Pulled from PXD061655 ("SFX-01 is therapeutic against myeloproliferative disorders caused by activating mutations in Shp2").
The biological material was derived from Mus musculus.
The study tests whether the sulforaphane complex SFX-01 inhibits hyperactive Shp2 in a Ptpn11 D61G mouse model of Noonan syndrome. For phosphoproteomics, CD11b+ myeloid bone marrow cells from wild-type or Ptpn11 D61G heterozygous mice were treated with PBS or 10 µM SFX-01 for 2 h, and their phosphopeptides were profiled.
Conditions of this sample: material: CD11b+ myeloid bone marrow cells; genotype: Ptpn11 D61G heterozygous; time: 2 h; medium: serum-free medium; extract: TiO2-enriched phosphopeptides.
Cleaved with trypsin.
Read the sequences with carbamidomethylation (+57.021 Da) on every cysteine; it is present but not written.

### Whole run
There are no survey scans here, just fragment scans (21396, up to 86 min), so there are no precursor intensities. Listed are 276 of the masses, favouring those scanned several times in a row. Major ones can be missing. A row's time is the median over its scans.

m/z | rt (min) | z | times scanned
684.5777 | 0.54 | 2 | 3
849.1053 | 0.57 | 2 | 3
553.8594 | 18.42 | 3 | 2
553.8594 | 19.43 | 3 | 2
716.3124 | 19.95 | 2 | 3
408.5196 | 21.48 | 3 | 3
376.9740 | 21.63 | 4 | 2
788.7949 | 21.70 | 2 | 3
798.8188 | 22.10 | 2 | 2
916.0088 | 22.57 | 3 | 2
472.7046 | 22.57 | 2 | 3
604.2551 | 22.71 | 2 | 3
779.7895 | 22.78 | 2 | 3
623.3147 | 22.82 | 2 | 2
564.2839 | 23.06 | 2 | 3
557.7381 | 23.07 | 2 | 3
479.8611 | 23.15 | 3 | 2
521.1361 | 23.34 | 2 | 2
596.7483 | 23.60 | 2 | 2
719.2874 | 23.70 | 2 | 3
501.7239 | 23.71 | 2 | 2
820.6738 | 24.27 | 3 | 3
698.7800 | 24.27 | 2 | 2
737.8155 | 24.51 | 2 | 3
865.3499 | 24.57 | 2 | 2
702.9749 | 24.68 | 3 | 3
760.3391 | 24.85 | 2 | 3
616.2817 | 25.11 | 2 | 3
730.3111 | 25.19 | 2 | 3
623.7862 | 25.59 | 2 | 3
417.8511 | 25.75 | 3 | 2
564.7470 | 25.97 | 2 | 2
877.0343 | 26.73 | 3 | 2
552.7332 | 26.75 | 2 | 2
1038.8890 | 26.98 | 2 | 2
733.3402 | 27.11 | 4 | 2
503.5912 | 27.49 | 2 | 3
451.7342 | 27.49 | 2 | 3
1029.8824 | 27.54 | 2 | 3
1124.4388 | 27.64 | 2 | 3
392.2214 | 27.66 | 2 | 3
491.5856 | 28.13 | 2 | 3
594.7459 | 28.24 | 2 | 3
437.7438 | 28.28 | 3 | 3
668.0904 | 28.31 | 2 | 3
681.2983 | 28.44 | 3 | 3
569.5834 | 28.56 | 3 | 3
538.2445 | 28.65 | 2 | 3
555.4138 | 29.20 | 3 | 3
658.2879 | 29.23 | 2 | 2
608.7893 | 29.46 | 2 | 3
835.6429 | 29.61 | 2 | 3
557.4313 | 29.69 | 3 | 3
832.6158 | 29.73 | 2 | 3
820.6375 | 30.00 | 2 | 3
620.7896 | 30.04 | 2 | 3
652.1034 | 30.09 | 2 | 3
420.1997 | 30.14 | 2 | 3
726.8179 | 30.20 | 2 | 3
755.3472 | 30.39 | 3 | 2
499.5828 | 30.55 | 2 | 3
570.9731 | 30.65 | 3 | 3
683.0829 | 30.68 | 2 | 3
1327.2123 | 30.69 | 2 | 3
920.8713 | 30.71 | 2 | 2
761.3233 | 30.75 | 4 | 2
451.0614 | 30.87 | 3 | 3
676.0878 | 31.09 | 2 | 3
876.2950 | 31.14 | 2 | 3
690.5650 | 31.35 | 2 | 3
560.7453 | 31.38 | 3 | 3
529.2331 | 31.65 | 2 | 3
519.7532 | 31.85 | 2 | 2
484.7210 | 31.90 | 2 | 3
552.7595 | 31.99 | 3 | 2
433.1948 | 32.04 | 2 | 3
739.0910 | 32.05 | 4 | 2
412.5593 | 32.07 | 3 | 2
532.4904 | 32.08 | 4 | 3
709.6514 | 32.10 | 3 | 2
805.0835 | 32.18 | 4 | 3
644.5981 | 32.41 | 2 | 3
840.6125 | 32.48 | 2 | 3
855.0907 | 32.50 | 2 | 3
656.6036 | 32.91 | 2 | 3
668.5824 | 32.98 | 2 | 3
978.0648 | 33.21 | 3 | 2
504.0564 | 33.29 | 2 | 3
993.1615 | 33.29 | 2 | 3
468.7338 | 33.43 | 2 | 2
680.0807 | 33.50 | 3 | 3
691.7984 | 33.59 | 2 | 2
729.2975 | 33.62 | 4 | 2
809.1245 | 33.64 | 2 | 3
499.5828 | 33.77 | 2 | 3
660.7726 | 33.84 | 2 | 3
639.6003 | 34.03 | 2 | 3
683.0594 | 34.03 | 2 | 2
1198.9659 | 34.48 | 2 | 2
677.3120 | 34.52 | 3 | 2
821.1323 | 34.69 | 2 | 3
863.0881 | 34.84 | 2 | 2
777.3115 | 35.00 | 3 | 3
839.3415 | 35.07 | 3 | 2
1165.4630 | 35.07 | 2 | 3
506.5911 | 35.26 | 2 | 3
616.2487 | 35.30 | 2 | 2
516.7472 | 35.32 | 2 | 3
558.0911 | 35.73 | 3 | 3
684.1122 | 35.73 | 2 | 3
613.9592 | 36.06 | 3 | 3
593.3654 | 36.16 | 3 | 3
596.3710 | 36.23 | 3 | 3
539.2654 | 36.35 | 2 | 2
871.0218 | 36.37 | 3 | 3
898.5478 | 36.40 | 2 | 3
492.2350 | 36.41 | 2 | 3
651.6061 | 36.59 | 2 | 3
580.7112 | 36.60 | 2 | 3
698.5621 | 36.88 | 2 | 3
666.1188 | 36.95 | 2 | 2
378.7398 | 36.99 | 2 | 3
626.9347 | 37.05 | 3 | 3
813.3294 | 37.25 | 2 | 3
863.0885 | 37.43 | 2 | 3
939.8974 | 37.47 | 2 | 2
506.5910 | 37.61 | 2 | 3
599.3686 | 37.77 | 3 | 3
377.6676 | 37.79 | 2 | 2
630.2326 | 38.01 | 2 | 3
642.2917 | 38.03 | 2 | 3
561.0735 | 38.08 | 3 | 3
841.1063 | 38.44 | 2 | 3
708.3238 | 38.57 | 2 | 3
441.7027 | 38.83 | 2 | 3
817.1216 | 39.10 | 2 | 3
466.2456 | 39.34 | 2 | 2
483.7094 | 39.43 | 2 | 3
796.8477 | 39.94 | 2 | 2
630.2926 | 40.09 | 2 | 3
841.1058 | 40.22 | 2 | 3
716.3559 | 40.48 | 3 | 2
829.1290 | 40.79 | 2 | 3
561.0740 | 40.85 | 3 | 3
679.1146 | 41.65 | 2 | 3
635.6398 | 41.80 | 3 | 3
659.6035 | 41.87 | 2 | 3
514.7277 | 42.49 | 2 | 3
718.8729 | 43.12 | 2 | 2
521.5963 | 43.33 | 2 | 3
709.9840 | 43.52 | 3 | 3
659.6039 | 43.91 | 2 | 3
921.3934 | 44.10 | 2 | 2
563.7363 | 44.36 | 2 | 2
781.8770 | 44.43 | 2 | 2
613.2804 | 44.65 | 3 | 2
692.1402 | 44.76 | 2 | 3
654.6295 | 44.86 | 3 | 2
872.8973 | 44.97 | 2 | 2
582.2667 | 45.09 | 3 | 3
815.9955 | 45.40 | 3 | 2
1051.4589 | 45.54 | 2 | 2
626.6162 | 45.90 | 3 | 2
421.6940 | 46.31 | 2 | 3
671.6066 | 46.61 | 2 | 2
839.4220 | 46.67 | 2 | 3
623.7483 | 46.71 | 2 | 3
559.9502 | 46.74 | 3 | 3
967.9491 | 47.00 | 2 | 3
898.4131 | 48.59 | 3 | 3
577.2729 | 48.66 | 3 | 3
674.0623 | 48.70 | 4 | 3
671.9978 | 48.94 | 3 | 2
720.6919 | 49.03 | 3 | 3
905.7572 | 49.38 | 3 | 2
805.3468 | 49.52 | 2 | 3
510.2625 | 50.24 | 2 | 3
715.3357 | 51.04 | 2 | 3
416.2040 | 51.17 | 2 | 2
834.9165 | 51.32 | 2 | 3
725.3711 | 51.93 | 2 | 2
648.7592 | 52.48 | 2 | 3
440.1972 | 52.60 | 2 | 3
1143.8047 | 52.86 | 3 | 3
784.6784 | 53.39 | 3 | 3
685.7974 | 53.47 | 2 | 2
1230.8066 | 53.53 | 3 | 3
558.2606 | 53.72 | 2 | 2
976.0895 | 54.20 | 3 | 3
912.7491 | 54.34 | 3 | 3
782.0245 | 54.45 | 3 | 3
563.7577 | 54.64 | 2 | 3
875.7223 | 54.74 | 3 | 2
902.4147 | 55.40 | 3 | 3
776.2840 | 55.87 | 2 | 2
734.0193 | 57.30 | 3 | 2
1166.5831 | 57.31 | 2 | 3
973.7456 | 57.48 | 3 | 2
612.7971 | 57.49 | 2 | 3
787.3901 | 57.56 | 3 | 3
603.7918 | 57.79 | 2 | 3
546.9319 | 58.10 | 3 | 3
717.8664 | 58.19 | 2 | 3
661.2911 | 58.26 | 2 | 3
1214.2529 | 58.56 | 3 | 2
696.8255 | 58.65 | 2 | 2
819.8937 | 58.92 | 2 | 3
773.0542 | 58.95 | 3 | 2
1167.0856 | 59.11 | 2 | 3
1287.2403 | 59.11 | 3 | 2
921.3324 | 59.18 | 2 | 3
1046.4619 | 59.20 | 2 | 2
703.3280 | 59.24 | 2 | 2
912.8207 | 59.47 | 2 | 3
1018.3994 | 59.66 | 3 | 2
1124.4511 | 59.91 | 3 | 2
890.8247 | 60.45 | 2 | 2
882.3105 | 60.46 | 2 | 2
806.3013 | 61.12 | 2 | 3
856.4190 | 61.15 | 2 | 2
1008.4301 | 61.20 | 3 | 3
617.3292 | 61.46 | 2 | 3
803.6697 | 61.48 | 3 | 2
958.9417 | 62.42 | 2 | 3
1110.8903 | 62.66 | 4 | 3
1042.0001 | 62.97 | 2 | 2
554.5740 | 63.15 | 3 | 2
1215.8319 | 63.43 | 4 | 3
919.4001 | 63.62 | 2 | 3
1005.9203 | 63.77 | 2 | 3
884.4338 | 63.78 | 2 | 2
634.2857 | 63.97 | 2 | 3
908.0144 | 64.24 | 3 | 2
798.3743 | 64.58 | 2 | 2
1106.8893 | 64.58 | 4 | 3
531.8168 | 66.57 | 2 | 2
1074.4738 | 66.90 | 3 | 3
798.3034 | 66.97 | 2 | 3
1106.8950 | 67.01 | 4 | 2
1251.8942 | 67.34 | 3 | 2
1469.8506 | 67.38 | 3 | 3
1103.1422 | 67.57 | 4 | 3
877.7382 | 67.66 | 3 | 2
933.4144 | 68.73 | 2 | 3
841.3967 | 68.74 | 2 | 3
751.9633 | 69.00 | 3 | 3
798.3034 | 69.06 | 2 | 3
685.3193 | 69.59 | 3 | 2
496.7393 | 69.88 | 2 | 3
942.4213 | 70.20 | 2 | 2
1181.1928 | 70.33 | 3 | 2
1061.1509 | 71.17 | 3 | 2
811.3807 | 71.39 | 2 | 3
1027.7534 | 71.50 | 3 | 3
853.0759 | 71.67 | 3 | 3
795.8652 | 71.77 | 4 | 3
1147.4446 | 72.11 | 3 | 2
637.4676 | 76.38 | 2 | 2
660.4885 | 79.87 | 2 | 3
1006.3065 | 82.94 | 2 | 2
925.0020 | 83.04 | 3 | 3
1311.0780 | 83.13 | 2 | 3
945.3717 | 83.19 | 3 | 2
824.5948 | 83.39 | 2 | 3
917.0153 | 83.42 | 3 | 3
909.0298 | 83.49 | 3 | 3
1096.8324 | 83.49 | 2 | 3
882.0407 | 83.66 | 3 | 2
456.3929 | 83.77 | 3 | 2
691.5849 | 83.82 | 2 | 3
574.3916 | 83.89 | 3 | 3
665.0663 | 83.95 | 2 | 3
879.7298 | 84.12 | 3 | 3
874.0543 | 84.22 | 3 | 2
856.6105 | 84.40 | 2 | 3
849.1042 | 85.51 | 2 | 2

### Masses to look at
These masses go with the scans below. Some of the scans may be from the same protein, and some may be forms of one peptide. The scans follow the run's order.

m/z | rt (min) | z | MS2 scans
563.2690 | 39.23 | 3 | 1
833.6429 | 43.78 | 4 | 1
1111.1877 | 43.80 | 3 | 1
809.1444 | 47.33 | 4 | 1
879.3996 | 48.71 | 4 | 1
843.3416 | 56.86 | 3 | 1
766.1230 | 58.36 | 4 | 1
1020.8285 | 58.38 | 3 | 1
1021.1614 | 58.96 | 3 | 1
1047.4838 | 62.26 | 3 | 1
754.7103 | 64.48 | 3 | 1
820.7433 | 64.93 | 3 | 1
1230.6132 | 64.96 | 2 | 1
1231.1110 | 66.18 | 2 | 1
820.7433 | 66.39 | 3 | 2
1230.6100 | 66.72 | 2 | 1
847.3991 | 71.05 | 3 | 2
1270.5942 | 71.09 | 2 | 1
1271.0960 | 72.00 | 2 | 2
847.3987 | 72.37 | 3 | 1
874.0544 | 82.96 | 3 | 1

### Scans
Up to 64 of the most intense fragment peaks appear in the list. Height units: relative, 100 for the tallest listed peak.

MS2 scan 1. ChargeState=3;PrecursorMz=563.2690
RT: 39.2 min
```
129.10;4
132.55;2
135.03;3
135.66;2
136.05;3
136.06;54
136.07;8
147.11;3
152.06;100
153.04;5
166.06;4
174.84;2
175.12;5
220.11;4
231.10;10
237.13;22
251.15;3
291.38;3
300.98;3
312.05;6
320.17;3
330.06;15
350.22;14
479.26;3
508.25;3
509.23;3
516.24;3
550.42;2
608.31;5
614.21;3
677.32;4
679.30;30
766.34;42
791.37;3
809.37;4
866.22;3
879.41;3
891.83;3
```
Top candidate: VHLEESNLSYREPD
ID confidence: 99%
Lower-ranked matches: -
Annotated peaks: 231.10: y(2), 516.24: y(4), 679.30: y(5), 766.34: y(6), 879.41: y(7), 237.13: b(2), 350.22: b(3), 479.26: b(4), 608.31: b(5), 809.37: b(7), 677.32: b(6)-H2O, 791.37: b(7)-H2O, 509.23: HLEE internal, 136.07: imm(Y)

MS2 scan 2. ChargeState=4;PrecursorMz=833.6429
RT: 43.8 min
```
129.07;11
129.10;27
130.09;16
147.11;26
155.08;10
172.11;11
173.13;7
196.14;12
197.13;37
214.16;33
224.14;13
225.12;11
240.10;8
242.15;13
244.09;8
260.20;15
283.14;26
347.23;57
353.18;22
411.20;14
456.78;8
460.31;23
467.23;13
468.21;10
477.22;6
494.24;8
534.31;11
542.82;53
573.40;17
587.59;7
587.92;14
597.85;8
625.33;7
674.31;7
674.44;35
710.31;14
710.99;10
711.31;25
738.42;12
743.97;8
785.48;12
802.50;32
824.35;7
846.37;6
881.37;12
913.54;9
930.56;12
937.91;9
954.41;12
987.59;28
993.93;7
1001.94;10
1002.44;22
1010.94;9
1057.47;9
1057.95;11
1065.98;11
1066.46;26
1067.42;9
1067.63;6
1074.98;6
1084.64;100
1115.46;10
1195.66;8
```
Top candidate: QLQDQDKDKEDDGGHS[+79.9663]LEQPGQQTLISLK as its M+1 isotope
ID confidence: 90%
Lower-ranked matches: -
Annotated peaks: 147.11: y(1), 260.20: y(2), 347.23: y(3), 460.31: y(4), 573.40: y(5), 674.44: y(6), 802.50: y(7), 930.56: y(8), 987.59: y(9), 1084.64: y(10), 542.82: y(10)^2+, 242.15: b(2), 129.10: y(1)-H2O, 130.09: y(1)-NH3, 785.48: y(7)-NH3, 913.54: y(8)-NH3, 456.78: y(8)-H2O^2+, 534.31: y(10)-NH3^2+, 1195.66: y(11)-NH3, 597.85: y(11)-H2O^2+, 224.14: b(2)-H2O, 225.12: b(2)-NH3, 353.18: b(3)-NH3, 467.23: b(4)-H2O, 468.21: b(4)-NH3, 710.31: b(6)-H2O, 954.41: b(8)-NH3, 477.22: b(8)-H2O^2+, 846.37: b(15)-H2O^2+, 1074.98: b(19)-H3PO4^2+, 1115.46: b(19)-NH3^2+, 214.16: a(2), 155.08: PG internal, 244.09: QD internal, 283.14: QPG internal, 411.20: QPGQ internal, 711.31: b(6)-H2O isotope

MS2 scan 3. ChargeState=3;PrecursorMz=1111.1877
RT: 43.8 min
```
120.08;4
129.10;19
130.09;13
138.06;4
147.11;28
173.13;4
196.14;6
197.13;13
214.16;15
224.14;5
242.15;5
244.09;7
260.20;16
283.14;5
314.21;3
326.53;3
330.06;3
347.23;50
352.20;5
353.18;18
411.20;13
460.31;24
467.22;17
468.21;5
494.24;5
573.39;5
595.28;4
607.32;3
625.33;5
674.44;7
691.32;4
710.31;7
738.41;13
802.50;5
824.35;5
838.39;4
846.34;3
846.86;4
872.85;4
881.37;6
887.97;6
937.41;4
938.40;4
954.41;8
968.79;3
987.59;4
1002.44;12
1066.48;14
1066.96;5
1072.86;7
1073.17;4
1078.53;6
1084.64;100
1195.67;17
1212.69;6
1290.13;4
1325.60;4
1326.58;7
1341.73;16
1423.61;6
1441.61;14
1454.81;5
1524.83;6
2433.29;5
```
Top candidate: QLQDQDKDKEDDGGHS[+79.9663]LEQPGQQTLISLK as its M+1 isotope
ID confidence: 99%
Lower-ranked matches: -
Annotated peaks: 147.11: y(1), 260.20: y(2), 347.23: y(3), 460.31: y(4), 573.39: y(5), 674.44: y(6), 802.50: y(7), 987.59: y(9), 1084.64: y(10), 1212.69: y(11), 1341.73: y(12), 1454.81: y(13), 242.15: b(2), 129.10: y(1)-H2O, 130.09: y(1)-NH3, 1195.67: y(11)-NH3, 887.97: y(17)-H3PO4^2+, 224.14: b(2)-H2O, 352.20: b(3)-H2O, 353.18: b(3)-NH3, 467.22: b(4)-H2O, 468.21: b(4)-NH3, 595.28: b(5)-H2O, 710.31: b(6)-H2O, 838.39: b(7)-H2O, 954.41: b(8)-NH3, 1325.60: b(11)-H2O, 1326.58: b(11)-NH3, 1441.61: b(12)-NH3, 846.86: b(15)-NH3^2+, 214.16: a(2), 244.09: QD internal, 283.14: QPG internal, 314.21: LIS internal, 411.20: QPGQ internal, 625.33: PGQQTL internal

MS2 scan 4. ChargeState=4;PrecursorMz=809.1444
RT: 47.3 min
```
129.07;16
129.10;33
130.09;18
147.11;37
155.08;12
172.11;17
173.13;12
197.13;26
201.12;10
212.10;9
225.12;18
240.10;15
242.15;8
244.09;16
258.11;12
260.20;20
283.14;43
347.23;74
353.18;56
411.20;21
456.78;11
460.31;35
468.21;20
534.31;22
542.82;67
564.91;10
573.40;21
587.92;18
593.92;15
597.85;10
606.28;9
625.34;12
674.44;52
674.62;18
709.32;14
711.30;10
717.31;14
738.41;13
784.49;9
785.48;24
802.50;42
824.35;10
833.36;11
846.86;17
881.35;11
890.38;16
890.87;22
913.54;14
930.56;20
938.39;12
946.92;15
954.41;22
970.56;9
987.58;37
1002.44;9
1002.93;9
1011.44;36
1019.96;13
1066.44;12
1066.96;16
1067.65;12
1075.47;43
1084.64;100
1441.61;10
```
Top candidate: [-17.0265]-QLQDQDKDKEDDGGHSLEQPGQQTLISLK
ID confidence: 99%
Lower-ranked matches: -
Annotated peaks: 147.11: y(1), 260.20: y(2), 347.23: y(3), 460.31: y(4), 573.40: y(5), 674.44: y(6), 802.50: y(7), 930.56: y(8), 987.58: y(9), 1084.64: y(10), 542.82: y(10)^2+, 225.12: b(2), 353.18: b(3), 468.21: b(4), 711.30: b(6), 954.41: b(8), 606.28: b(10)^2+, 1441.61: b(12), 846.86: b(15)^2+, 564.91: b(15)^3+, 890.38: b(16)^2+, 593.92: b(16)^3+, 946.92: b(17)^2+, 1011.44: b(18)^2+, 674.62: b(18)^3+, 1075.47: b(19)^2+, 717.31: b(19)^3+, 129.10: y(1)-H2O, 130.09: y(1)-NH3, 784.49: y(7)-H2O, 785.48: y(7)-NH3, 913.54: y(8)-NH3, 456.78: y(8)-H2O^2+, 970.56: y(9)-NH3, 534.31: y(10)-NH3^2+, 597.85: y(11)-H2O^2+, 1002.44: b(18)-H2O^2+, 1002.93: b(18)-NH3^2+, 1066.96: b(19)-NH3^2+, 197.13: a(2), 155.08: PG internal, 173.13: SL-CO internal, 201.12: SL internal, 240.10: EQ-H2O internal, 242.15: LQ internal, 244.09: QD internal, 258.11: EQ internal, 283.14: QPG internal, 411.20: QPGQ internal, 890.87: b(16)^2+ isotope

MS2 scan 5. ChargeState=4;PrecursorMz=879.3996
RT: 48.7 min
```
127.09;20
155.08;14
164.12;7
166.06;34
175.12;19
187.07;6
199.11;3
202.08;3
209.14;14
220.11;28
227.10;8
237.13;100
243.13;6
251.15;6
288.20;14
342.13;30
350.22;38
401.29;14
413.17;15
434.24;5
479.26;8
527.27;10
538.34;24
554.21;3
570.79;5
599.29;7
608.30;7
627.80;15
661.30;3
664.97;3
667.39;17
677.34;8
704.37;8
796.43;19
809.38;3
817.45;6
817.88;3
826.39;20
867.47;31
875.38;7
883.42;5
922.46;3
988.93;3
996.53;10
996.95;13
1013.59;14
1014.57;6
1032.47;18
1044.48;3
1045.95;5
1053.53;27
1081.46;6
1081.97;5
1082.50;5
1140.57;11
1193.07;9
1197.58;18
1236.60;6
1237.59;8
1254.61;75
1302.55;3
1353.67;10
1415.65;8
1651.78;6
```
Relative to scan 1, this peptide measures about 1826.78 Da heavier. Recurring here: scan 1's b(2), b(3), b(4), b(5) and b(7).
Top candidate: VHLEESNLS[+79.9663]YREPDPEDAVGGSGEAEEHLIR
ID confidence: 98%
Lower-ranked matches: -
Annotated peaks: 175.12: y(1), 288.20: y(2), 401.29: y(3), 538.34: y(4), 667.39: y(5), 796.43: y(6), 867.47: y(7), 434.24: y(7)^2+, 1053.53: y(9), 527.27: y(9)^2+, 1140.57: y(10), 570.79: y(10)^2+, 1197.58: y(11), 599.29: y(11)^2+, 1254.61: y(12), 627.80: y(12)^2+, 1353.67: y(13), 677.34: y(13)^2+, 883.42: y(17)^2+, 237.13: b(2), 350.22: b(3), 479.26: b(4), 608.30: b(5), 809.38: b(7), 922.46: b(8), 875.38: b(14)^2+, 1081.46: b(18)^2+, 1236.60: y(12)-H2O, 1651.78: b(14)-H3PO4, 826.39: b(14)-H3PO4^2+, 996.95: b(17)-H3PO4^2+, 1032.47: b(18)-H3PO4^2+, 209.14: a(2), 187.07: DA internal, 199.11: EP-CO internal, 202.08: SN internal, 227.10: EP internal, 243.13: LE internal, 251.15: HL internal, 342.13: EPD internal, 413.17: PEDA internal, 554.21: PDPED internal, 1237.59: y(12)-H2O isotope

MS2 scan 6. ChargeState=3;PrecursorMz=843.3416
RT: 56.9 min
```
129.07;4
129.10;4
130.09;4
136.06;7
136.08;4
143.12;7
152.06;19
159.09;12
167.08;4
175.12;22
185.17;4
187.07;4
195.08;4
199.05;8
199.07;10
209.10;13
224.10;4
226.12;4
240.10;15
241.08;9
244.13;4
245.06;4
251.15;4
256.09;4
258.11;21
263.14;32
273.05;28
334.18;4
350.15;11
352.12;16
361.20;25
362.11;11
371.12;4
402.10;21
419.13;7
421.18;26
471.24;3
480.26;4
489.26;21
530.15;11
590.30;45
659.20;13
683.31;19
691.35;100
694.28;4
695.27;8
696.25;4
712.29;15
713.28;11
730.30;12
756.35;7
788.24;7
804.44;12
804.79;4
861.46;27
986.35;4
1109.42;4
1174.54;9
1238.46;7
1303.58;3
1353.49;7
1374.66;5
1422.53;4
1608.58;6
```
Top candidate: CEEQEELHAEDS[+79.9663]EGLTTQWR as its M+1 isotope
ID confidence: 99%
Lower-ranked matches: -
Annotated peaks: 175.12: y(1), 361.20: y(2), 489.26: y(3), 590.30: y(4), 691.35: y(5), 804.44: y(6), 861.46: y(7), 419.13: b(3), 1174.54: y(10)-H3PO4, 1303.58: y(11)-H3PO4, 756.35: y(13)-H3PO4^2+, 530.15: b(4)-NH3, 659.20: b(5)-NH3, 788.24: b(6)-NH3, 1109.42: b(9)-NH3, 1238.46: b(10)-NH3, 1353.49: b(11)-NH3, 187.07: EG internal, 209.10: HA internal, 240.10: EQ-H2O internal, 251.15: LH internal, 258.11: EQ internal, 159.09: imm(W)

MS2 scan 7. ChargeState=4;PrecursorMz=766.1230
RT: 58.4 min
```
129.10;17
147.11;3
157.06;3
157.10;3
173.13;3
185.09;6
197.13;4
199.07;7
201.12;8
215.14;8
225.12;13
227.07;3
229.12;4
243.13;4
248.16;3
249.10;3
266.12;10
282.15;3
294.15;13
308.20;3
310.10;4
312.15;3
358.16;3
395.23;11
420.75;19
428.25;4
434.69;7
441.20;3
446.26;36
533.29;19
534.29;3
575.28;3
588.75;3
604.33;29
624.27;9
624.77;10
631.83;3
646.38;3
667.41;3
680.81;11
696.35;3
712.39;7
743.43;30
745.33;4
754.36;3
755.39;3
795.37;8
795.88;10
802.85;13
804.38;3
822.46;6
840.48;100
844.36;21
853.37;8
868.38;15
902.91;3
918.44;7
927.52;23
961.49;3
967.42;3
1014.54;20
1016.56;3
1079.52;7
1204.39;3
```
Top candidate: HQVRT[+79.9663]PS[+79.9663]PLALEDTVELSSPPLSPTTK as its M+1 isotope
ID confidence: 99%
Lower-ranked matches: -
Annotated peaks: 147.11: y(1), 248.16: y(2), 446.26: y(4), 533.29: y(5), 646.38: y(6), 743.43: y(7), 840.48: y(8), 420.75: y(8)^2+, 927.52: y(9), 1014.54: y(10), 266.12: b(2), 588.75: b(9)^2+, 624.27: b(10)^2+, 680.81: b(11)^2+, 745.33: b(12)^2+, 802.85: b(13)^2+, 853.37: b(14)^2+, 902.91: b(15)^2+, 967.42: b(16)^2+, 129.10: y(1)-H2O, 428.25: y(4)-H2O, 822.46: y(8)-H2O, 249.10: b(2)-NH3, 604.33: b(5)-H3PO4, 868.38: b(7)-H3PO4, 434.69: b(7)-H3PO4^2+, 575.28: b(10)-H3PO4^2+, 631.83: b(11)-H3PO4^2+, 696.35: b(12)-H3PO4^2+, 804.38: b(14)-H3PO4^2+, 844.36: b(14)-H2O^2+, 918.44: b(16)-H3PO4^2+, 157.10: SP-CO internal, 173.13: TV-CO internal, 185.09: SP internal, 201.12: TV internal, 215.14: LE-CO internal, 225.12: LE-H2O internal, 229.12: VE internal, 243.13: LE internal, 282.15: SPP internal, 308.20: PPL internal, 358.16: LED internal, 395.23: SPPL internal, 624.77: b(10)^2+ isotope

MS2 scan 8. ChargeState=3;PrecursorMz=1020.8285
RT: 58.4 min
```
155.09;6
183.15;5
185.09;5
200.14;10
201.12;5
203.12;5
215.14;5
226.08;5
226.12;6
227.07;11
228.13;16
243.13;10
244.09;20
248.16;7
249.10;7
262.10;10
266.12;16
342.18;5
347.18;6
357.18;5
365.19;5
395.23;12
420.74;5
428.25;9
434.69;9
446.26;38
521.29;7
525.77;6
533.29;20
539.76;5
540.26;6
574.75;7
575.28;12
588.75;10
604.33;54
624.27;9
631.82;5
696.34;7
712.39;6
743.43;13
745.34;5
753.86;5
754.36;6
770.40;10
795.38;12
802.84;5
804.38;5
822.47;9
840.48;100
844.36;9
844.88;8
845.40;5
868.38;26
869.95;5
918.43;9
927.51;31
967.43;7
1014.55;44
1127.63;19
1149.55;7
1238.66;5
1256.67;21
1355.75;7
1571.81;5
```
Top candidate: HQVRT[+79.9663]PS[+79.9663]PLALEDTVELSSPPLSPTTK
ID confidence: 99%
Lower-ranked matches: -
Annotated peaks: 248.16: y(2), 446.26: y(4), 533.29: y(5), 743.43: y(7), 840.48: y(8), 420.74: y(8)^2+, 927.51: y(9), 1014.55: y(10), 1127.63: y(11), 1256.67: y(12), 1355.75: y(13), 1571.81: y(15), 266.12: b(2), 365.19: b(3), 521.29: b(4), 588.75: b(9)^2+, 624.27: b(10)^2+, 745.34: b(12)^2+, 802.84: b(13)^2+, 967.43: b(16)^2+, 428.25: y(4)-H2O, 822.47: y(8)-H2O, 1238.66: y(12)-H2O, 249.10: b(2)-NH3, 347.18: b(3)-H2O, 604.33: b(5)-H3PO4, 868.38: b(7)-H3PO4, 434.69: b(7)-H3PO4^2+, 539.76: b(9)-H3PO4^2+, 1149.55: b(10)-H3PO4, 575.28: b(10)-H3PO4^2+, 631.82: b(11)-H3PO4^2+, 696.34: b(12)-H3PO4^2+, 753.86: b(13)-H3PO4^2+, 804.38: b(14)-H3PO4^2+, 844.36: b(14)-H2O^2+, 918.43: b(16)-H3PO4^2+, 185.09: SP internal, 200.14: QV-CO internal, 201.12: TV internal, 215.14: LE-CO internal, 228.13: QV internal, 243.13: LE internal, 395.23: SPPL internal, 540.26: b(9)-H3PO4^2+ isotope, 754.36: b(13)-H3PO4^2+ isotope

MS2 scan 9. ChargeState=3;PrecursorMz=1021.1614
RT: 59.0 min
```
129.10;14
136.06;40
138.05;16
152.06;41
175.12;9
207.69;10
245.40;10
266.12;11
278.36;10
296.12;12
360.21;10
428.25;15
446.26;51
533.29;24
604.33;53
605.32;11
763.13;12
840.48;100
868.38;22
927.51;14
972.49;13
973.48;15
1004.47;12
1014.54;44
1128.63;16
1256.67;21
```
Top candidate: HQVRT[+79.9663]PS[+79.9663]PLALEDTVELSSPPLSPTTK as its M+1 isotope
ID confidence: 85%
Lower-ranked matches: -
Annotated peaks: 446.26: y(4), 533.29: y(5), 840.48: y(8), 927.51: y(9), 1014.54: y(10), 1256.67: y(12), 266.12: b(2), 129.10: y(1)-H2O, 428.25: y(4)-H2O, 604.33: b(5)-H3PO4, 868.38: b(7)-H3PO4

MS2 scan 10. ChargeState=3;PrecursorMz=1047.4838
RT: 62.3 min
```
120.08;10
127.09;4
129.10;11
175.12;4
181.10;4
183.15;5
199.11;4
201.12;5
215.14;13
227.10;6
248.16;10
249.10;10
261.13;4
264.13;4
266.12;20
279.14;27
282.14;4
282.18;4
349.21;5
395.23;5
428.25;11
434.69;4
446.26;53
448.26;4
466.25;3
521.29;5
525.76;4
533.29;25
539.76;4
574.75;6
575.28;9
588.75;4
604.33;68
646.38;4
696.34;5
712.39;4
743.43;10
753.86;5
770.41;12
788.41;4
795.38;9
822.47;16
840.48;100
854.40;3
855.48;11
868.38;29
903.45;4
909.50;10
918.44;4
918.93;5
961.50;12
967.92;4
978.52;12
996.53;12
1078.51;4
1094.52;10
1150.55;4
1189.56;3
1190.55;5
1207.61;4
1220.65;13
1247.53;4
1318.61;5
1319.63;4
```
Relative to scan 8, the neutral mass is about 79.97 Da heavier. Recurring here: that scan's b(2), b(4), b(9)^2+, y(2), y(4), y(5), y(7) and y(8). Moved by the same mass: that scan's y(10) to 1094.52, y(11) to 1207.61.
Top candidate: HQVRT[+79.9663]PS[+79.9663]PLALEDTVELSS[+79.9663]PPLSPTTK
ID confidence: 95%
Lower-ranked matches: -
Annotated peaks: 248.16: y(2), 349.21: y(3), 446.26: y(4), 533.29: y(5), 646.38: y(6), 743.43: y(7), 840.48: y(8), 1094.52: y(10), 1207.61: y(11), 266.12: b(2), 521.29: b(4), 588.75: b(9)^2+, 1247.53: b(10), 129.10: y(1)-H2O, 428.25: y(4)-H2O, 822.47: y(8)-H2O, 909.50: y(9)-H3PO4, 996.53: y(10)-H3PO4, 249.10: b(2)-NH3, 604.33: b(5)-H3PO4, 868.38: b(7)-H3PO4, 434.69: b(7)-H3PO4^2+, 1078.51: b(9)-H3PO4, 539.76: b(9)-H3PO4^2+, 575.28: b(10)-H3PO4^2+, 696.34: b(12)-H3PO4^2+, 753.86: b(13)-H3PO4^2+, 918.44: b(16)-H3PO4^2+, 181.10: PT-H2O internal, 199.11: PT internal, 201.12: TV internal, 282.18: PLA internal, 395.23: PPLS internal, 918.93: b(16)-H3PO4^2+ isotope

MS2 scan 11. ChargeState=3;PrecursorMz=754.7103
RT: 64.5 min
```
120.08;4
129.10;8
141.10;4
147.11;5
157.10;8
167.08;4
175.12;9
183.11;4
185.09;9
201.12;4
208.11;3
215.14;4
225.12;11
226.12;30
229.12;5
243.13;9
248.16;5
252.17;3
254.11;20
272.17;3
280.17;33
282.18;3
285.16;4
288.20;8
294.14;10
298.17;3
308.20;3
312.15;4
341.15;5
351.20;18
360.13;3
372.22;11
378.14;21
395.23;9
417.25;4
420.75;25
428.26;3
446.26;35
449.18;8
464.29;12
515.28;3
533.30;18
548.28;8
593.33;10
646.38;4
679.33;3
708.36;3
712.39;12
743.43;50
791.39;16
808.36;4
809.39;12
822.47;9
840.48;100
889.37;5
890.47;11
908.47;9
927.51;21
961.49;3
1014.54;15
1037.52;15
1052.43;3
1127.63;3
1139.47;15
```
Relative to scan 8, the neutral mass is about 798.35 Da lighter. The peaks in common include that scan's y(4), y(5), y(7), y(8), y(8)^2+, y(9), y(10) and y(11).
Top candidate: S[+79.9663]PLALEDTVELSSPPLSPTTK
ID confidence: 99%
Lower-ranked matches: -
Annotated peaks: 147.11: y(1), 248.16: y(2), 446.26: y(4), 533.30: y(5), 646.38: y(6), 743.43: y(7), 372.22: y(7)^2+, 840.48: y(8), 420.75: y(8)^2+, 927.51: y(9), 1014.54: y(10), 1127.63: y(11), 378.14: b(3), 449.18: b(4), 129.10: y(1)-H2O, 428.26: y(4)-H2O, 515.28: y(5)-H2O, 822.47: y(8)-H2O, 167.08: b(2)-H3PO4, 280.17: b(3)-H3PO4, 360.13: b(3)-H2O, 351.20: b(4)-H3PO4, 464.29: b(5)-H3PO4, 593.33: b(6)-H3PO4, 708.36: b(7)-H3PO4, 889.37: b(8)-H2O, 908.47: b(9)-H3PO4, 1037.52: b(10)-H3PO4, 157.10: SP-CO internal, 183.11: TV-H2O internal, 185.09: SP internal, 201.12: TV internal, 215.14: LE-CO internal, 225.12: LE-H2O internal, 229.12: VE internal, 243.13: LE internal, 282.18: PLA internal, 298.17: PLS internal, 308.20: PPL internal, 395.23: SPPL internal

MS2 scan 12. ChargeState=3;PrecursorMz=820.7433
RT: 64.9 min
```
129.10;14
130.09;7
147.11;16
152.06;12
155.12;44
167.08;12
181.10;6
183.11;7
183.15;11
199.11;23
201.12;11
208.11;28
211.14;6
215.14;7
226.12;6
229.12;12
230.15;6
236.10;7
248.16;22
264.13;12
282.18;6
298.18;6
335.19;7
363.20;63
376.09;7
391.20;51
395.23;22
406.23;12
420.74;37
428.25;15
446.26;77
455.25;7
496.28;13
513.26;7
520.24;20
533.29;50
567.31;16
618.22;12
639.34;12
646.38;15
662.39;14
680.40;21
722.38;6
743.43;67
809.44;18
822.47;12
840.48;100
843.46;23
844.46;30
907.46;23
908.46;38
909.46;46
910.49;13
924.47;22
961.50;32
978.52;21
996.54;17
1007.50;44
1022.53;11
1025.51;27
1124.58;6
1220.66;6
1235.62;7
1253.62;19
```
Compared with scan 11, this peptide measures about 198.10 Da heavier. The peaks in common include scan 11's y(1), y(2), y(4), y(5), y(6), y(7), y(8) and y(8)^2+.
Top candidate: TPSPLALEDTVELSS[+79.9663]PPLSPTTK
ID confidence: 60%
Lower-ranked matches: TPSPLALEDTVELS[+79.9663]SPPLSPTTK (confidence 35%)
Localization is not certain.
Annotated peaks (top candidate): 147.11: y(1), 248.16: y(2), 446.26: y(4), 533.29: y(5), 646.38: y(6), 743.43: y(7), 840.48: y(8), 420.74: y(8)^2+, 199.11: b(2), 496.28: b(5), 567.31: b(6), 680.40: b(7), 809.44: b(8), 924.47: b(9), 1025.51: b(10), 1124.58: b(11), 1253.62: b(12), 129.10: y(1)-H2O, 130.09: y(1)-NH3, 230.15: y(2)-H2O, 428.25: y(4)-H2O, 822.47: y(8)-H2O, 455.25: y(9)-H3PO4^2+, 996.54: y(10)-H3PO4, 181.10: b(2)-H2O, 662.39: b(7)-H2O, 1235.62: b(12)-H2O, 183.11: TV-H2O internal, 183.15: PL-CO internal, 201.12: TV internal, 211.14: PL internal, 229.12: VE internal, 282.18: PLA internal, 298.18: SPL internal, 395.23: PSPL internal, 639.34: PLALED internal

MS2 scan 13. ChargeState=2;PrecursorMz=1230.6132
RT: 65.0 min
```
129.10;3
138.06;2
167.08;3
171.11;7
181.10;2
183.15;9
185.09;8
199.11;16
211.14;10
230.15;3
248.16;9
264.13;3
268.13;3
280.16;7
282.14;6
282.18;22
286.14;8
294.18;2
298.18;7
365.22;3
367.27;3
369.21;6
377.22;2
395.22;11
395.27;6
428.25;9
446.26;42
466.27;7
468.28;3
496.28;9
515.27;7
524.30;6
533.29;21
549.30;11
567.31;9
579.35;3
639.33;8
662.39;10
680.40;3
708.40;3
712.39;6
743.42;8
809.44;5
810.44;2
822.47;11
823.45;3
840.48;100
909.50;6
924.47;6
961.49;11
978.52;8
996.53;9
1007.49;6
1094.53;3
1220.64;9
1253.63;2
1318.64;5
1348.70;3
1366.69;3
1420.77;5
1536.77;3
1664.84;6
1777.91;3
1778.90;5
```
Against scan 11, this peptide measures about 198.10 Da heavier. Recurring here: that scan's y(2), y(4), y(5), y(7) and y(8).
Top candidate: TPSPLALEDTVELSS[+79.9663]PPLSPTTK
ID confidence: 98%
Lower-ranked matches: -
Annotated peaks: 248.16: y(2), 446.26: y(4), 533.29: y(5), 743.42: y(7), 840.48: y(8), 1007.49: y(9), 1094.53: y(10), 1536.77: y(14), 199.11: b(2), 286.14: b(3), 496.28: b(5), 567.31: b(6), 680.40: b(7), 809.44: b(8), 924.47: b(9), 1253.63: b(12), 1366.69: b(13), 129.10: y(1)-H2O, 230.15: y(2)-H2O, 428.25: y(4)-H2O, 515.27: y(5)-H2O, 822.47: y(8)-H2O, 823.45: y(8)-NH3, 909.50: y(9)-H3PO4, 996.53: y(10)-H3PO4, 1318.64: y(12)-H2O, 181.10: b(2)-H2O, 268.13: b(3)-H2O, 549.30: b(6)-H2O, 662.39: b(7)-H2O, 1348.70: b(13)-H2O, 171.11: a(2), 468.28: a(5), 167.08: PS-H2O internal, 183.15: PL-CO internal, 185.09: PS internal, 211.14: PL internal, 264.13: PSP-H2O internal, 280.16: SPL-H2O internal, 282.14: PSP internal, 282.18: PLA internal, 298.18: SPL internal, 369.21: SPLA internal, 395.27: PLAL internal, 466.27: PSPLA internal, 524.30: PLALE internal, 579.35: PSPLAL internal, 639.33: PLALED internal

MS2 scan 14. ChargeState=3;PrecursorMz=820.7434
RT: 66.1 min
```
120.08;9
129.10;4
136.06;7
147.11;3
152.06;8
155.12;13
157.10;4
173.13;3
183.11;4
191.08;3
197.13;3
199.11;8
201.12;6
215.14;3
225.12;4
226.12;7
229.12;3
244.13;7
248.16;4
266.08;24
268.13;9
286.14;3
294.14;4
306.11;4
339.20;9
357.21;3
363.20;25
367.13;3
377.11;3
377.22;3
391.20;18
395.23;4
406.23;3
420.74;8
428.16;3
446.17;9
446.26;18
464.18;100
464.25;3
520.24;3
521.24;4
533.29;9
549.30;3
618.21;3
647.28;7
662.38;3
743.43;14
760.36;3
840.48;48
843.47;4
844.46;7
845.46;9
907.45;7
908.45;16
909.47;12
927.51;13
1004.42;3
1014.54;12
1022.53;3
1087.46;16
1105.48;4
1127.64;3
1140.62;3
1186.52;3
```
Same neutral mass as scan 13, at another charge. A modification may sit on another residue here, which would move the fragments between the two sites. Shared peaks include that scan's b(2), y(2), y(4), y(5), y(7) and y(8).
Top candidate: TPS[+79.9663]PLALEDTVELSSPPLSPTTK
ID confidence: 95%
Lower-ranked matches: -
Annotated peaks: 147.11: y(1), 248.16: y(2), 446.26: y(4), 533.29: y(5), 743.43: y(7), 840.48: y(8), 420.74: y(8)^2+, 927.51: y(9), 1014.54: y(10), 1127.64: y(11), 199.11: b(2), 647.28: b(6), 760.36: b(7), 1004.42: b(9), 1105.48: b(10), 129.10: y(1)-H2O, 268.13: b(3)-H3PO4, 549.30: b(6)-H3PO4, 662.38: b(7)-H3PO4, 1087.46: b(10)-H2O, 1186.52: b(11)-H2O, 286.14: SPT internal, 395.23: SPPL internal

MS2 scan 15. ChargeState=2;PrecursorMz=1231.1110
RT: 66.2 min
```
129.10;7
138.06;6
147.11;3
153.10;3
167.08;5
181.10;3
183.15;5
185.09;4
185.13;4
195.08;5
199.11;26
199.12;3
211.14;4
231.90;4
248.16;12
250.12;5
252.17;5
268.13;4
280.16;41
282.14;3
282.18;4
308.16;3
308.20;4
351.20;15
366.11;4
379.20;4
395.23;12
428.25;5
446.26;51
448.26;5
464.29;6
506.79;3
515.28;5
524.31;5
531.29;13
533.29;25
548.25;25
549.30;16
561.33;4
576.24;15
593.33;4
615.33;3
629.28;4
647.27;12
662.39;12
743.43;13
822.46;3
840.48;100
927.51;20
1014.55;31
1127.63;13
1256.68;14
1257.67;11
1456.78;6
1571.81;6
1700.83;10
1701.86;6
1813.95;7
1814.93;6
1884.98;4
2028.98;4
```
Top candidate: TPS[+79.9663]PLALEDTVELSSPPLSPTTK as its M+1 isotope
ID confidence: 98%
Lower-ranked matches: -
Annotated peaks: 147.11: y(1), 248.16: y(2), 446.26: y(4), 533.29: y(5), 743.43: y(7), 840.48: y(8), 927.51: y(9), 1014.55: y(10), 1127.63: y(11), 1256.68: y(12), 1456.78: y(14), 1571.81: y(15), 1813.95: y(17), 1884.98: y(18), 199.11: b(2), 366.11: b(3), 576.24: b(5), 647.27: b(6), 129.10: y(1)-H2O, 428.25: y(4)-H2O, 515.28: y(5)-H2O, 822.46: y(8)-H2O, 181.10: b(2)-H2O, 268.13: b(3)-H3PO4, 549.30: b(6)-H3PO4, 662.39: b(7)-H3PO4, 548.25: a(5), 167.08: SP-H2O internal, 183.15: PL-CO internal, 185.09: SP internal, 185.13: LA internal, 211.14: PL internal, 282.14: SPP internal, 282.18: PLA internal, 308.20: PPL internal, 395.23: SPPL internal, 524.31: PLALE internal, 593.33: PPLSPT internal

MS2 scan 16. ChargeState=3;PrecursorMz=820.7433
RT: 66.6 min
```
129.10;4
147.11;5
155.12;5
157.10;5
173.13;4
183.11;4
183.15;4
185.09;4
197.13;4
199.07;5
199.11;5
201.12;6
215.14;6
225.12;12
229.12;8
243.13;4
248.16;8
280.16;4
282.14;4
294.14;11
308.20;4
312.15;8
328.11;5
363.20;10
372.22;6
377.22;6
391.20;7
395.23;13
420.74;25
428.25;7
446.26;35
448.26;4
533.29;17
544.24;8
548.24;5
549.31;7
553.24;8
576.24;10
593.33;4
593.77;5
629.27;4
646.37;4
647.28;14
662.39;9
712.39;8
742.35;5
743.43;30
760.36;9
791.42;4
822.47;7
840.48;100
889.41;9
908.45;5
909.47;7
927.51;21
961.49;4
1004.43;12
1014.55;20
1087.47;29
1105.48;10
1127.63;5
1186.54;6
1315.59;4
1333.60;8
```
Same precursor as scan 14. Recurring here: that scan's y(4), y(5), y(7), y(8), y(8)^2+, y(9), y(10) and y(11).
Top candidate: TPS[+79.9663]PLALEDTVELSSPPLSPTTK
ID confidence: 95%
Lower-ranked matches: -
Annotated peaks: 147.11: y(1), 248.16: y(2), 446.26: y(4), 533.29: y(5), 646.37: y(6), 743.43: y(7), 372.22: y(7)^2+, 840.48: y(8), 420.74: y(8)^2+, 927.51: y(9), 1014.55: y(10), 1127.63: y(11), 199.11: b(2), 576.24: b(5), 647.28: b(6), 760.36: b(7), 889.41: b(8), 1004.43: b(9), 1105.48: b(10), 1333.60: b(12), 129.10: y(1)-H2O, 428.25: y(4)-H2O, 822.47: y(8)-H2O, 549.31: b(6)-H3PO4, 629.27: b(6)-H2O, 662.39: b(7)-H3PO4, 742.35: b(7)-H2O, 791.42: b(8)-H3PO4, 1087.47: b(10)-H2O, 1186.54: b(11)-H2O, 1315.59: b(12)-H2O, 548.24: a(5), 157.10: SP-CO internal, 173.13: TV-CO internal, 183.11: TV-H2O internal, 185.09: SP internal, 201.12: TV internal, 215.14: LE-CO internal, 225.12: LE-H2O internal, 229.12: VE internal, 243.13: LE internal, 282.14: SPP internal, 308.20: PPL internal, 395.23: SPPL internal, 593.33: PPLSPT internal

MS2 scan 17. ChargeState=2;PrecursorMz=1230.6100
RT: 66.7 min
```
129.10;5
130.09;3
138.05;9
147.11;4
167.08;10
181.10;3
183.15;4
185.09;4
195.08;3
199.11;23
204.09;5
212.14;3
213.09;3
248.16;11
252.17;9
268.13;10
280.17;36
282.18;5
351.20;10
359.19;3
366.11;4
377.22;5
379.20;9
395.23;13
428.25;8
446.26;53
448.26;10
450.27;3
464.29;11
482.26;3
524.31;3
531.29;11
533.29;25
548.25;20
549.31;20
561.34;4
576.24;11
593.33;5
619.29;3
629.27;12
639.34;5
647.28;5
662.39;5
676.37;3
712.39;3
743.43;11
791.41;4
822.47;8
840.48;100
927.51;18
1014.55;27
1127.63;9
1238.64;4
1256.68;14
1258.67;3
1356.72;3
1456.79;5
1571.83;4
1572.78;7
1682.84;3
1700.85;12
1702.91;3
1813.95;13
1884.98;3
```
Same neutral mass as scan 16, at another charge and at about the same time. Shared peaks include that scan's y(2), y(4), y(5), y(7), y(8), y(9), y(10) and y(11).
Top candidate: TPS[+79.9663]PLALEDTVELSSPPLSPTTK
ID confidence: 98%
Lower-ranked matches: -
Annotated peaks: 147.11: y(1), 248.16: y(2), 446.26: y(4), 533.29: y(5), 743.43: y(7), 840.48: y(8), 927.51: y(9), 1014.55: y(10), 1127.63: y(11), 1256.68: y(12), 1456.79: y(14), 1700.85: y(16), 1813.95: y(17), 1884.98: y(18), 199.11: b(2), 366.11: b(3), 576.24: b(5), 647.28: b(6), 129.10: y(1)-H2O, 130.09: y(1)-NH3, 428.25: y(4)-H2O, 822.47: y(8)-H2O, 1682.84: y(16)-H2O, 181.10: b(2)-H2O, 268.13: b(3)-H3PO4, 549.31: b(6)-H3PO4, 629.27: b(6)-H2O, 662.39: b(7)-H3PO4, 548.25: a(5), 619.29: a(6), 167.08: SP-H2O internal, 185.09: SP internal, 282.18: PLA internal, 395.23: SPPL internal, 524.31: PLALE internal, 593.33: PPLSPT internal, 639.34: PLALED internal

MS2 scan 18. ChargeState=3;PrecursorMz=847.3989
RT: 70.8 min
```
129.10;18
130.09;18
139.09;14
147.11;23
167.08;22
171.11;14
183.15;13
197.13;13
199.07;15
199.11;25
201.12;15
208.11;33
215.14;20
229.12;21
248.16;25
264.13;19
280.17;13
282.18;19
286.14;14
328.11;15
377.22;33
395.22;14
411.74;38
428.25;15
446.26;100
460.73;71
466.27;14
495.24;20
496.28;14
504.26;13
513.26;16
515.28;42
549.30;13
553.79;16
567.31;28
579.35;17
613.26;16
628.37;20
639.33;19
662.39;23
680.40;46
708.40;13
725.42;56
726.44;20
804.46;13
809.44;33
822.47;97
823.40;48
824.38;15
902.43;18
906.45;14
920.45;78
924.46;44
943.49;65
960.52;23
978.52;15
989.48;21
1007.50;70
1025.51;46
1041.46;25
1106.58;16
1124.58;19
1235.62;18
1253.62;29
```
Compared with scan 13, the neutral mass is about 79.96 Da heavier. The peaks in common include scan 13's b(5), b(6), b(7), b(8), b(9), b(12), y(2) and y(4). Moved by the same mass: scan 13's y(5) to 613.26, y(8) to 920.45.
Top candidate: TPSPLALEDTVELSS[+79.9663]PPLS[+79.9663]PTTK
ID confidence: 95%
Lower-ranked matches: -
Annotated peaks: 147.11: y(1), 248.16: y(2), 446.26: y(4), 613.26: y(5), 920.45: y(8), 460.73: y(8)^2+, 199.11: b(2), 286.14: b(3), 496.28: b(5), 567.31: b(6), 680.40: b(7), 809.44: b(8), 924.46: b(9), 1025.51: b(10), 1124.58: b(11), 1253.62: b(12), 129.10: y(1)-H2O, 130.09: y(1)-NH3, 428.25: y(4)-H2O, 515.28: y(5)-H3PO4, 628.37: y(6)-H3PO4, 725.42: y(7)-H3PO4, 822.47: y(8)-H3PO4, 902.43: y(8)-H2O, 411.74: y(8)-H3PO4^2+, 989.48: y(9)-H3PO4, 495.24: y(9)-H3PO4^2+, 549.30: b(6)-H2O, 662.39: b(7)-H2O, 906.45: b(9)-H2O, 1007.50: b(10)-H2O, 1106.58: b(11)-H2O, 1235.62: b(12)-H2O, 171.11: a(2), 201.12: TV internal, 229.12: VE internal, 282.18: PLA internal, 466.27: PSPLA internal, 579.35: PSPLAL internal, 639.33: PLALED internal

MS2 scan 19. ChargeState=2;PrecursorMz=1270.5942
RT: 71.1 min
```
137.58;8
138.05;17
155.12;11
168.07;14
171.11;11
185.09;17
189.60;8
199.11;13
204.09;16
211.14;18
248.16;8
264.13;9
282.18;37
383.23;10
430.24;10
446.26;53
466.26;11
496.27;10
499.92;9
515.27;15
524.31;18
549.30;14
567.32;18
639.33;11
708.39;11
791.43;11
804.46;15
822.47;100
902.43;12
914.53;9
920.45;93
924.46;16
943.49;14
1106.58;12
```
Same neutral mass as scan 18, at another charge and at about the same time. Recurring here: scan 18's b(2), b(5), b(6), b(9), y(2), y(4) and y(8).
Top candidate: TPSPLALEDTVELSS[+79.9663]PPLS[+79.9663]PTTK
ID confidence: 70%
Lower-ranked matches: TPSPLALEDT[+79.9663]VELSSPPLS[+79.9663]PTTK (confidence 10%); TPSPLALEDTVELS[+79.9663]SPPLS[+79.9663]PTTK (confidence 10%)
Localization is not certain.
Annotated peaks (top candidate): 248.16: y(2), 446.26: y(4), 920.45: y(8), 199.11: b(2), 496.27: b(5), 567.32: b(6), 924.46: b(9), 515.27: y(5)-H3PO4, 822.47: y(8)-H3PO4, 902.43: y(8)-H2O, 549.30: b(6)-H2O, 791.43: b(8)-H2O, 1106.58: b(11)-H2O, 171.11: a(2), 185.09: PS internal, 211.14: PL internal, 282.18: PLA internal, 466.26: PSPLA internal, 524.31: PLALE internal

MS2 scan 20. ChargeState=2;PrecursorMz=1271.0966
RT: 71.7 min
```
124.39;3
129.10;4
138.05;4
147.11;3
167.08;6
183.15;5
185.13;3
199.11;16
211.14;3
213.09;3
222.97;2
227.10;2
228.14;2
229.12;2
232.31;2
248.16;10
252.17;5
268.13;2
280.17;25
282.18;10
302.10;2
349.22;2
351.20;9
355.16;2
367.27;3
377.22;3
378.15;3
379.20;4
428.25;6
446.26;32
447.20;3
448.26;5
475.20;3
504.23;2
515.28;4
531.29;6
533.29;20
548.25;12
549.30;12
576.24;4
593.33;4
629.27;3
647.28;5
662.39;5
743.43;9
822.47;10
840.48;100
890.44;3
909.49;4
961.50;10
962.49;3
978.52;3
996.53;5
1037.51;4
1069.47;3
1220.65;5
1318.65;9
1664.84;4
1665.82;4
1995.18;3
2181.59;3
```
Top candidate: TPS[+79.9663]PLALEDTVELSS[+79.9663]PPLSPTTK as its M+1 isotope
ID confidence: 85%
Lower-ranked matches: TPS[+79.9663]PLALEDTVELS[+79.9663]SPPLSPTTK as its M+1 isotope (confidence 10%)
Localization is not certain.
Annotated peaks (top candidate): 147.11: y(1), 248.16: y(2), 446.26: y(4), 533.29: y(5), 743.43: y(7), 840.48: y(8), 199.11: b(2), 576.24: b(5), 647.28: b(6), 129.10: y(1)-H2O, 428.25: y(4)-H2O, 515.28: y(5)-H2O, 822.47: y(8)-H2O, 996.53: y(10)-H3PO4, 1318.65: y(12)-H2O, 268.13: b(3)-H3PO4, 549.30: b(6)-H3PO4, 629.27: b(6)-H2O, 662.39: b(7)-H3PO4, 548.25: a(5), 183.15: PL-CO internal, 185.13: LA internal, 211.14: PL internal, 282.18: PLA internal, 475.20: PS[+79.9663]PL internal, 593.33: PPLSPT internal

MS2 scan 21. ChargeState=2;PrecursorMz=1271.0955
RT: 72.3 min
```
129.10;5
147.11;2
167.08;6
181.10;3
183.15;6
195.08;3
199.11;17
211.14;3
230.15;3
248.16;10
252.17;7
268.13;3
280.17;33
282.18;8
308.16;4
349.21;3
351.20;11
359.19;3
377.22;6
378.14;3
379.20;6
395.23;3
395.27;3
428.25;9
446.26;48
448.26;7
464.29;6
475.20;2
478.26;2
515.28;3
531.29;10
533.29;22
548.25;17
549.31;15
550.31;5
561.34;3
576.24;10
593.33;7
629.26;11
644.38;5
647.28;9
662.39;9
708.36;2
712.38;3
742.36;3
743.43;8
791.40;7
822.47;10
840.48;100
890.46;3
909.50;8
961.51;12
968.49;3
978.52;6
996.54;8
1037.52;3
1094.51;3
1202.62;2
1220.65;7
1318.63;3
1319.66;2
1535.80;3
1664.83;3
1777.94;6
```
Top candidate: TPS[+79.9663]PLALEDTVELSS[+79.9663]PPLSPTTK as its M+1 isotope
ID confidence: 95%
Lower-ranked matches: -
Annotated peaks: 147.11: y(1), 248.16: y(2), 349.21: y(3), 446.26: y(4), 533.29: y(5), 743.43: y(7), 840.48: y(8), 1094.51: y(10), 199.11: b(2), 576.24: b(5), 647.28: b(6), 129.10: y(1)-H2O, 230.15: y(2)-H2O, 428.25: y(4)-H2O, 515.28: y(5)-H2O, 822.47: y(8)-H2O, 909.50: y(9)-H3PO4, 996.54: y(10)-H3PO4, 1318.63: y(12)-H2O, 181.10: b(2)-H2O, 268.13: b(3)-H3PO4, 478.26: b(5)-H3PO4, 549.31: b(6)-H3PO4, 629.26: b(6)-H2O, 662.39: b(7)-H3PO4, 742.36: b(7)-H2O, 548.25: a(5), 183.15: PL-CO internal, 211.14: PL internal, 282.18: PLA internal, 378.14: S[+79.9663]PL internal, 395.23: PPLS internal, 475.20: PS[+79.9663]PL internal, 593.33: PPLSPT internal

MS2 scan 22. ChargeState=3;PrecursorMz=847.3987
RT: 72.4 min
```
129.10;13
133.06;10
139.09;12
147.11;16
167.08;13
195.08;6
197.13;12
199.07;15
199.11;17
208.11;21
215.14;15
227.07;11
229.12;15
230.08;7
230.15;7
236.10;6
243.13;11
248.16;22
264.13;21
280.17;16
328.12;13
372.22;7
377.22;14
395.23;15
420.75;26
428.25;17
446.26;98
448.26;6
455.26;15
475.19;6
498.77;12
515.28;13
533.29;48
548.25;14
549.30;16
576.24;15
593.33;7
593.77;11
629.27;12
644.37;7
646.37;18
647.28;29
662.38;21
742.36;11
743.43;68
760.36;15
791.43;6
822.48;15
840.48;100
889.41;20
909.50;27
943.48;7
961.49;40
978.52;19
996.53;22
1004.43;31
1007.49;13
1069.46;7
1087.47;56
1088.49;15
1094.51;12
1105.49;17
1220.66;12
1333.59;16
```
The same precursor as scan 18, but 2 min later. A modification may sit on another residue here, which would move the fragments between the two sites. Shared peaks include that scan's b(2), y(1), y(2) and y(4).
Top candidate: TPS[+79.9663]PLALEDTVELSS[+79.9663]PPLSPTTK
ID confidence: 95%
Lower-ranked matches: -
Annotated peaks: 147.11: y(1), 248.16: y(2), 446.26: y(4), 533.29: y(5), 646.37: y(6), 743.43: y(7), 372.22: y(7)^2+, 840.48: y(8), 420.75: y(8)^2+, 1007.49: y(9), 1094.51: y(10), 199.11: b(2), 576.24: b(5), 647.28: b(6), 760.36: b(7), 889.41: b(8), 1004.43: b(9), 1105.49: b(10), 1333.59: b(12), 129.10: y(1)-H2O, 230.15: y(2)-H2O, 428.25: y(4)-H2O, 515.28: y(5)-H2O, 822.48: y(8)-H2O, 909.50: y(9)-H3PO4, 455.26: y(9)-H3PO4^2+, 996.53: y(10)-H3PO4, 498.77: y(10)-H3PO4^2+, 549.30: b(6)-H3PO4, 629.27: b(6)-H2O, 662.38: b(7)-H3PO4, 742.36: b(7)-H2O, 791.43: b(8)-H3PO4, 1087.47: b(10)-H2O, 548.25: a(5), 215.14: LE-CO internal, 229.12: VE internal, 243.13: LE internal, 395.23: PPLS internal, 475.19: PS[+79.9663]PL internal, 593.33: PPLSPT internal

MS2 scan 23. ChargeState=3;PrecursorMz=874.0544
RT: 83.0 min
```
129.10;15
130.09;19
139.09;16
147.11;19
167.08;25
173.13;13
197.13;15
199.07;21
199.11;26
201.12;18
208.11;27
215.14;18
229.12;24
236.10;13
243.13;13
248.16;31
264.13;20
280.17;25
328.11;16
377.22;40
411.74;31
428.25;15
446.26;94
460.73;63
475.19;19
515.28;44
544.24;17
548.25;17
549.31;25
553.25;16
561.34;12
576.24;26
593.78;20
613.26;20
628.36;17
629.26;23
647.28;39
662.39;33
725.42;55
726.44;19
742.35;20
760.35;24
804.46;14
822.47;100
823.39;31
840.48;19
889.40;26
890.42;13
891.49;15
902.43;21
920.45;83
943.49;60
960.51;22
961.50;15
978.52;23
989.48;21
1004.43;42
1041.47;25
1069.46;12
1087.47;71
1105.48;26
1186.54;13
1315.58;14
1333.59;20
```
Compared with scan 18, this peptide measures about 79.97 Da heavier. Shared peaks include scan 18's b(2), y(1), y(2), y(4), y(5), y(8) and y(8)^2+. Moved by the same mass: scan 18's b(5) to 576.24, b(6) to 647.28, b(7) to 760.35, b(8) to 889.40, b(9) to 1004.43.
Top candidate: TPS[+79.9663]PLALEDTVELSS[+79.9663]PPLS[+79.9663]PTTK
ID confidence: 75%
Lower-ranked matches: TPS[+79.9663]PLALEDTVELS[+79.9663]SPPLS[+79.9663]PTTK (confidence 10%); PTS[+79.9663]PLALEDTVELSS[+79.9663]PPLS[+79.9663]PTTK (confidence 5%)
Annotated peaks (top candidate): 147.11: y(1), 248.16: y(2), 446.26: y(4), 613.26: y(5), 823.39: y(7), 920.45: y(8), 460.73: y(8)^2+, 199.11: b(2), 576.24: b(5), 647.28: b(6), 760.35: b(7), 889.40: b(8), 1004.43: b(9), 1105.48: b(10), 1333.59: b(12), 129.10: y(1)-H2O, 130.09: y(1)-NH3, 428.25: y(4)-H2O, 515.28: y(5)-H3PO4, 628.36: y(6)-H3PO4, 725.42: y(7)-H3PO4, 822.47: y(8)-H3PO4, 902.43: y(8)-H2O, 411.74: y(8)-H3PO4^2+, 989.48: y(9)-H3PO4, 549.31: b(6)-H3PO4, 629.26: b(6)-H2O, 662.39: b(7)-H3PO4, 742.35: b(7)-H2O, 1186.54: b(11)-H2O, 1315.58: b(12)-H2O, 548.25: a(5), 173.13: TV-CO internal, 201.12: TV internal, 215.14: LE-CO internal, 229.12: VE internal, 243.13: LE internal, 475.19: PS[+79.9663]PL internal

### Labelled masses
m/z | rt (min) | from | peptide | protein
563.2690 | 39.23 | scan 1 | VHLEESNLSYREPD | Lsp1
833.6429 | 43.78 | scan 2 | QLQDQDKDKEDDGGHS[+79.9663]LEQPGQQTLISLK as its M+1 isotope | Lsp1
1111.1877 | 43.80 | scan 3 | QLQDQDKDKEDDGGHS[+79.9663]LEQPGQQTLISLK as its M+1 isotope | Lsp1
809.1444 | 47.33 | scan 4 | [-17.0265]-QLQDQDKDKEDDGGHSLEQPGQQTLISLK | Lsp1
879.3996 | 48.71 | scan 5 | VHLEESNLS[+79.9663]YREPDPEDAVGGSGEAEEHLIR | Lsp1
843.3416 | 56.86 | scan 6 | CEEQEELHAEDS[+79.9663]EGLTTQWR as its M+1 isotope | Lsp1
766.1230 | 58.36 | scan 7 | HQVRT[+79.9663]PS[+79.9663]PLALEDTVELSSPPLSPTTK as its M+1 isotope | Lsp1
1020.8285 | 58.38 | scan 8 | HQVRT[+79.9663]PS[+79.9663]PLALEDTVELSSPPLSPTTK | Lsp1
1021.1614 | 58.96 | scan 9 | HQVRT[+79.9663]PS[+79.9663]PLALEDTVELSSPPLSPTTK as its M+1 isotope | Lsp1
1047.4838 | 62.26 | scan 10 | HQVRT[+79.9663]PS[+79.9663]PLALEDTVELSS[+79.9663]PPLSPTTK | Lsp1
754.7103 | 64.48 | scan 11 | S[+79.9663]PLALEDTVELSSPPLSPTTK | Lsp1
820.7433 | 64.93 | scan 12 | TPSPLALEDTVELSS[+79.9663]PPLSPTTK (site uncertain) | Lsp1
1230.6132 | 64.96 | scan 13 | TPSPLALEDTVELSS[+79.9663]PPLSPTTK | Lsp1
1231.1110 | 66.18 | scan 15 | TPS[+79.9663]PLALEDTVELSSPPLSPTTK as its M+1 isotope | Lsp1
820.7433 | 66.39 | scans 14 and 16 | TPS[+79.9663]PLALEDTVELSSPPLSPTTK | Lsp1
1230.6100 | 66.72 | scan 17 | TPS[+79.9663]PLALEDTVELSSPPLSPTTK | Lsp1
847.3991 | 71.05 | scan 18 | TPSPLALEDTVELSS[+79.9663]PPLS[+79.9663]PTTK | Lsp1
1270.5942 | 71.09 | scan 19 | TPSPLALEDTVELSS[+79.9663]PPLS[+79.9663]PTTK (site uncertain) | Lsp1
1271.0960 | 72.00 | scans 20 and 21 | TPS[+79.9663]PLALEDTVELSS[+79.9663]PPLSPTTK as its M+1 isotope | Lsp1
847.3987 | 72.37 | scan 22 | TPS[+79.9663]PLALEDTVELSS[+79.9663]PPLSPTTK | Lsp1
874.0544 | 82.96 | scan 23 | TPS[+79.9663]PLALEDTVELSS[+79.9663]PPLS[+79.9663]PTTK (site uncertain) | Lsp1

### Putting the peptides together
- Scans 1, 2, 3, 4, 5, 6, 7, 8, 9, 10, 11, 12, 13, 14, 15, 16, 17, 18, 19, 20, 21, 22 and 23: 7 peptides of Lymphocyte-specific protein 1 (Lsp1, P19973). These scans cover residues 10-29, 48-76 and 131-188 of its 330 residues.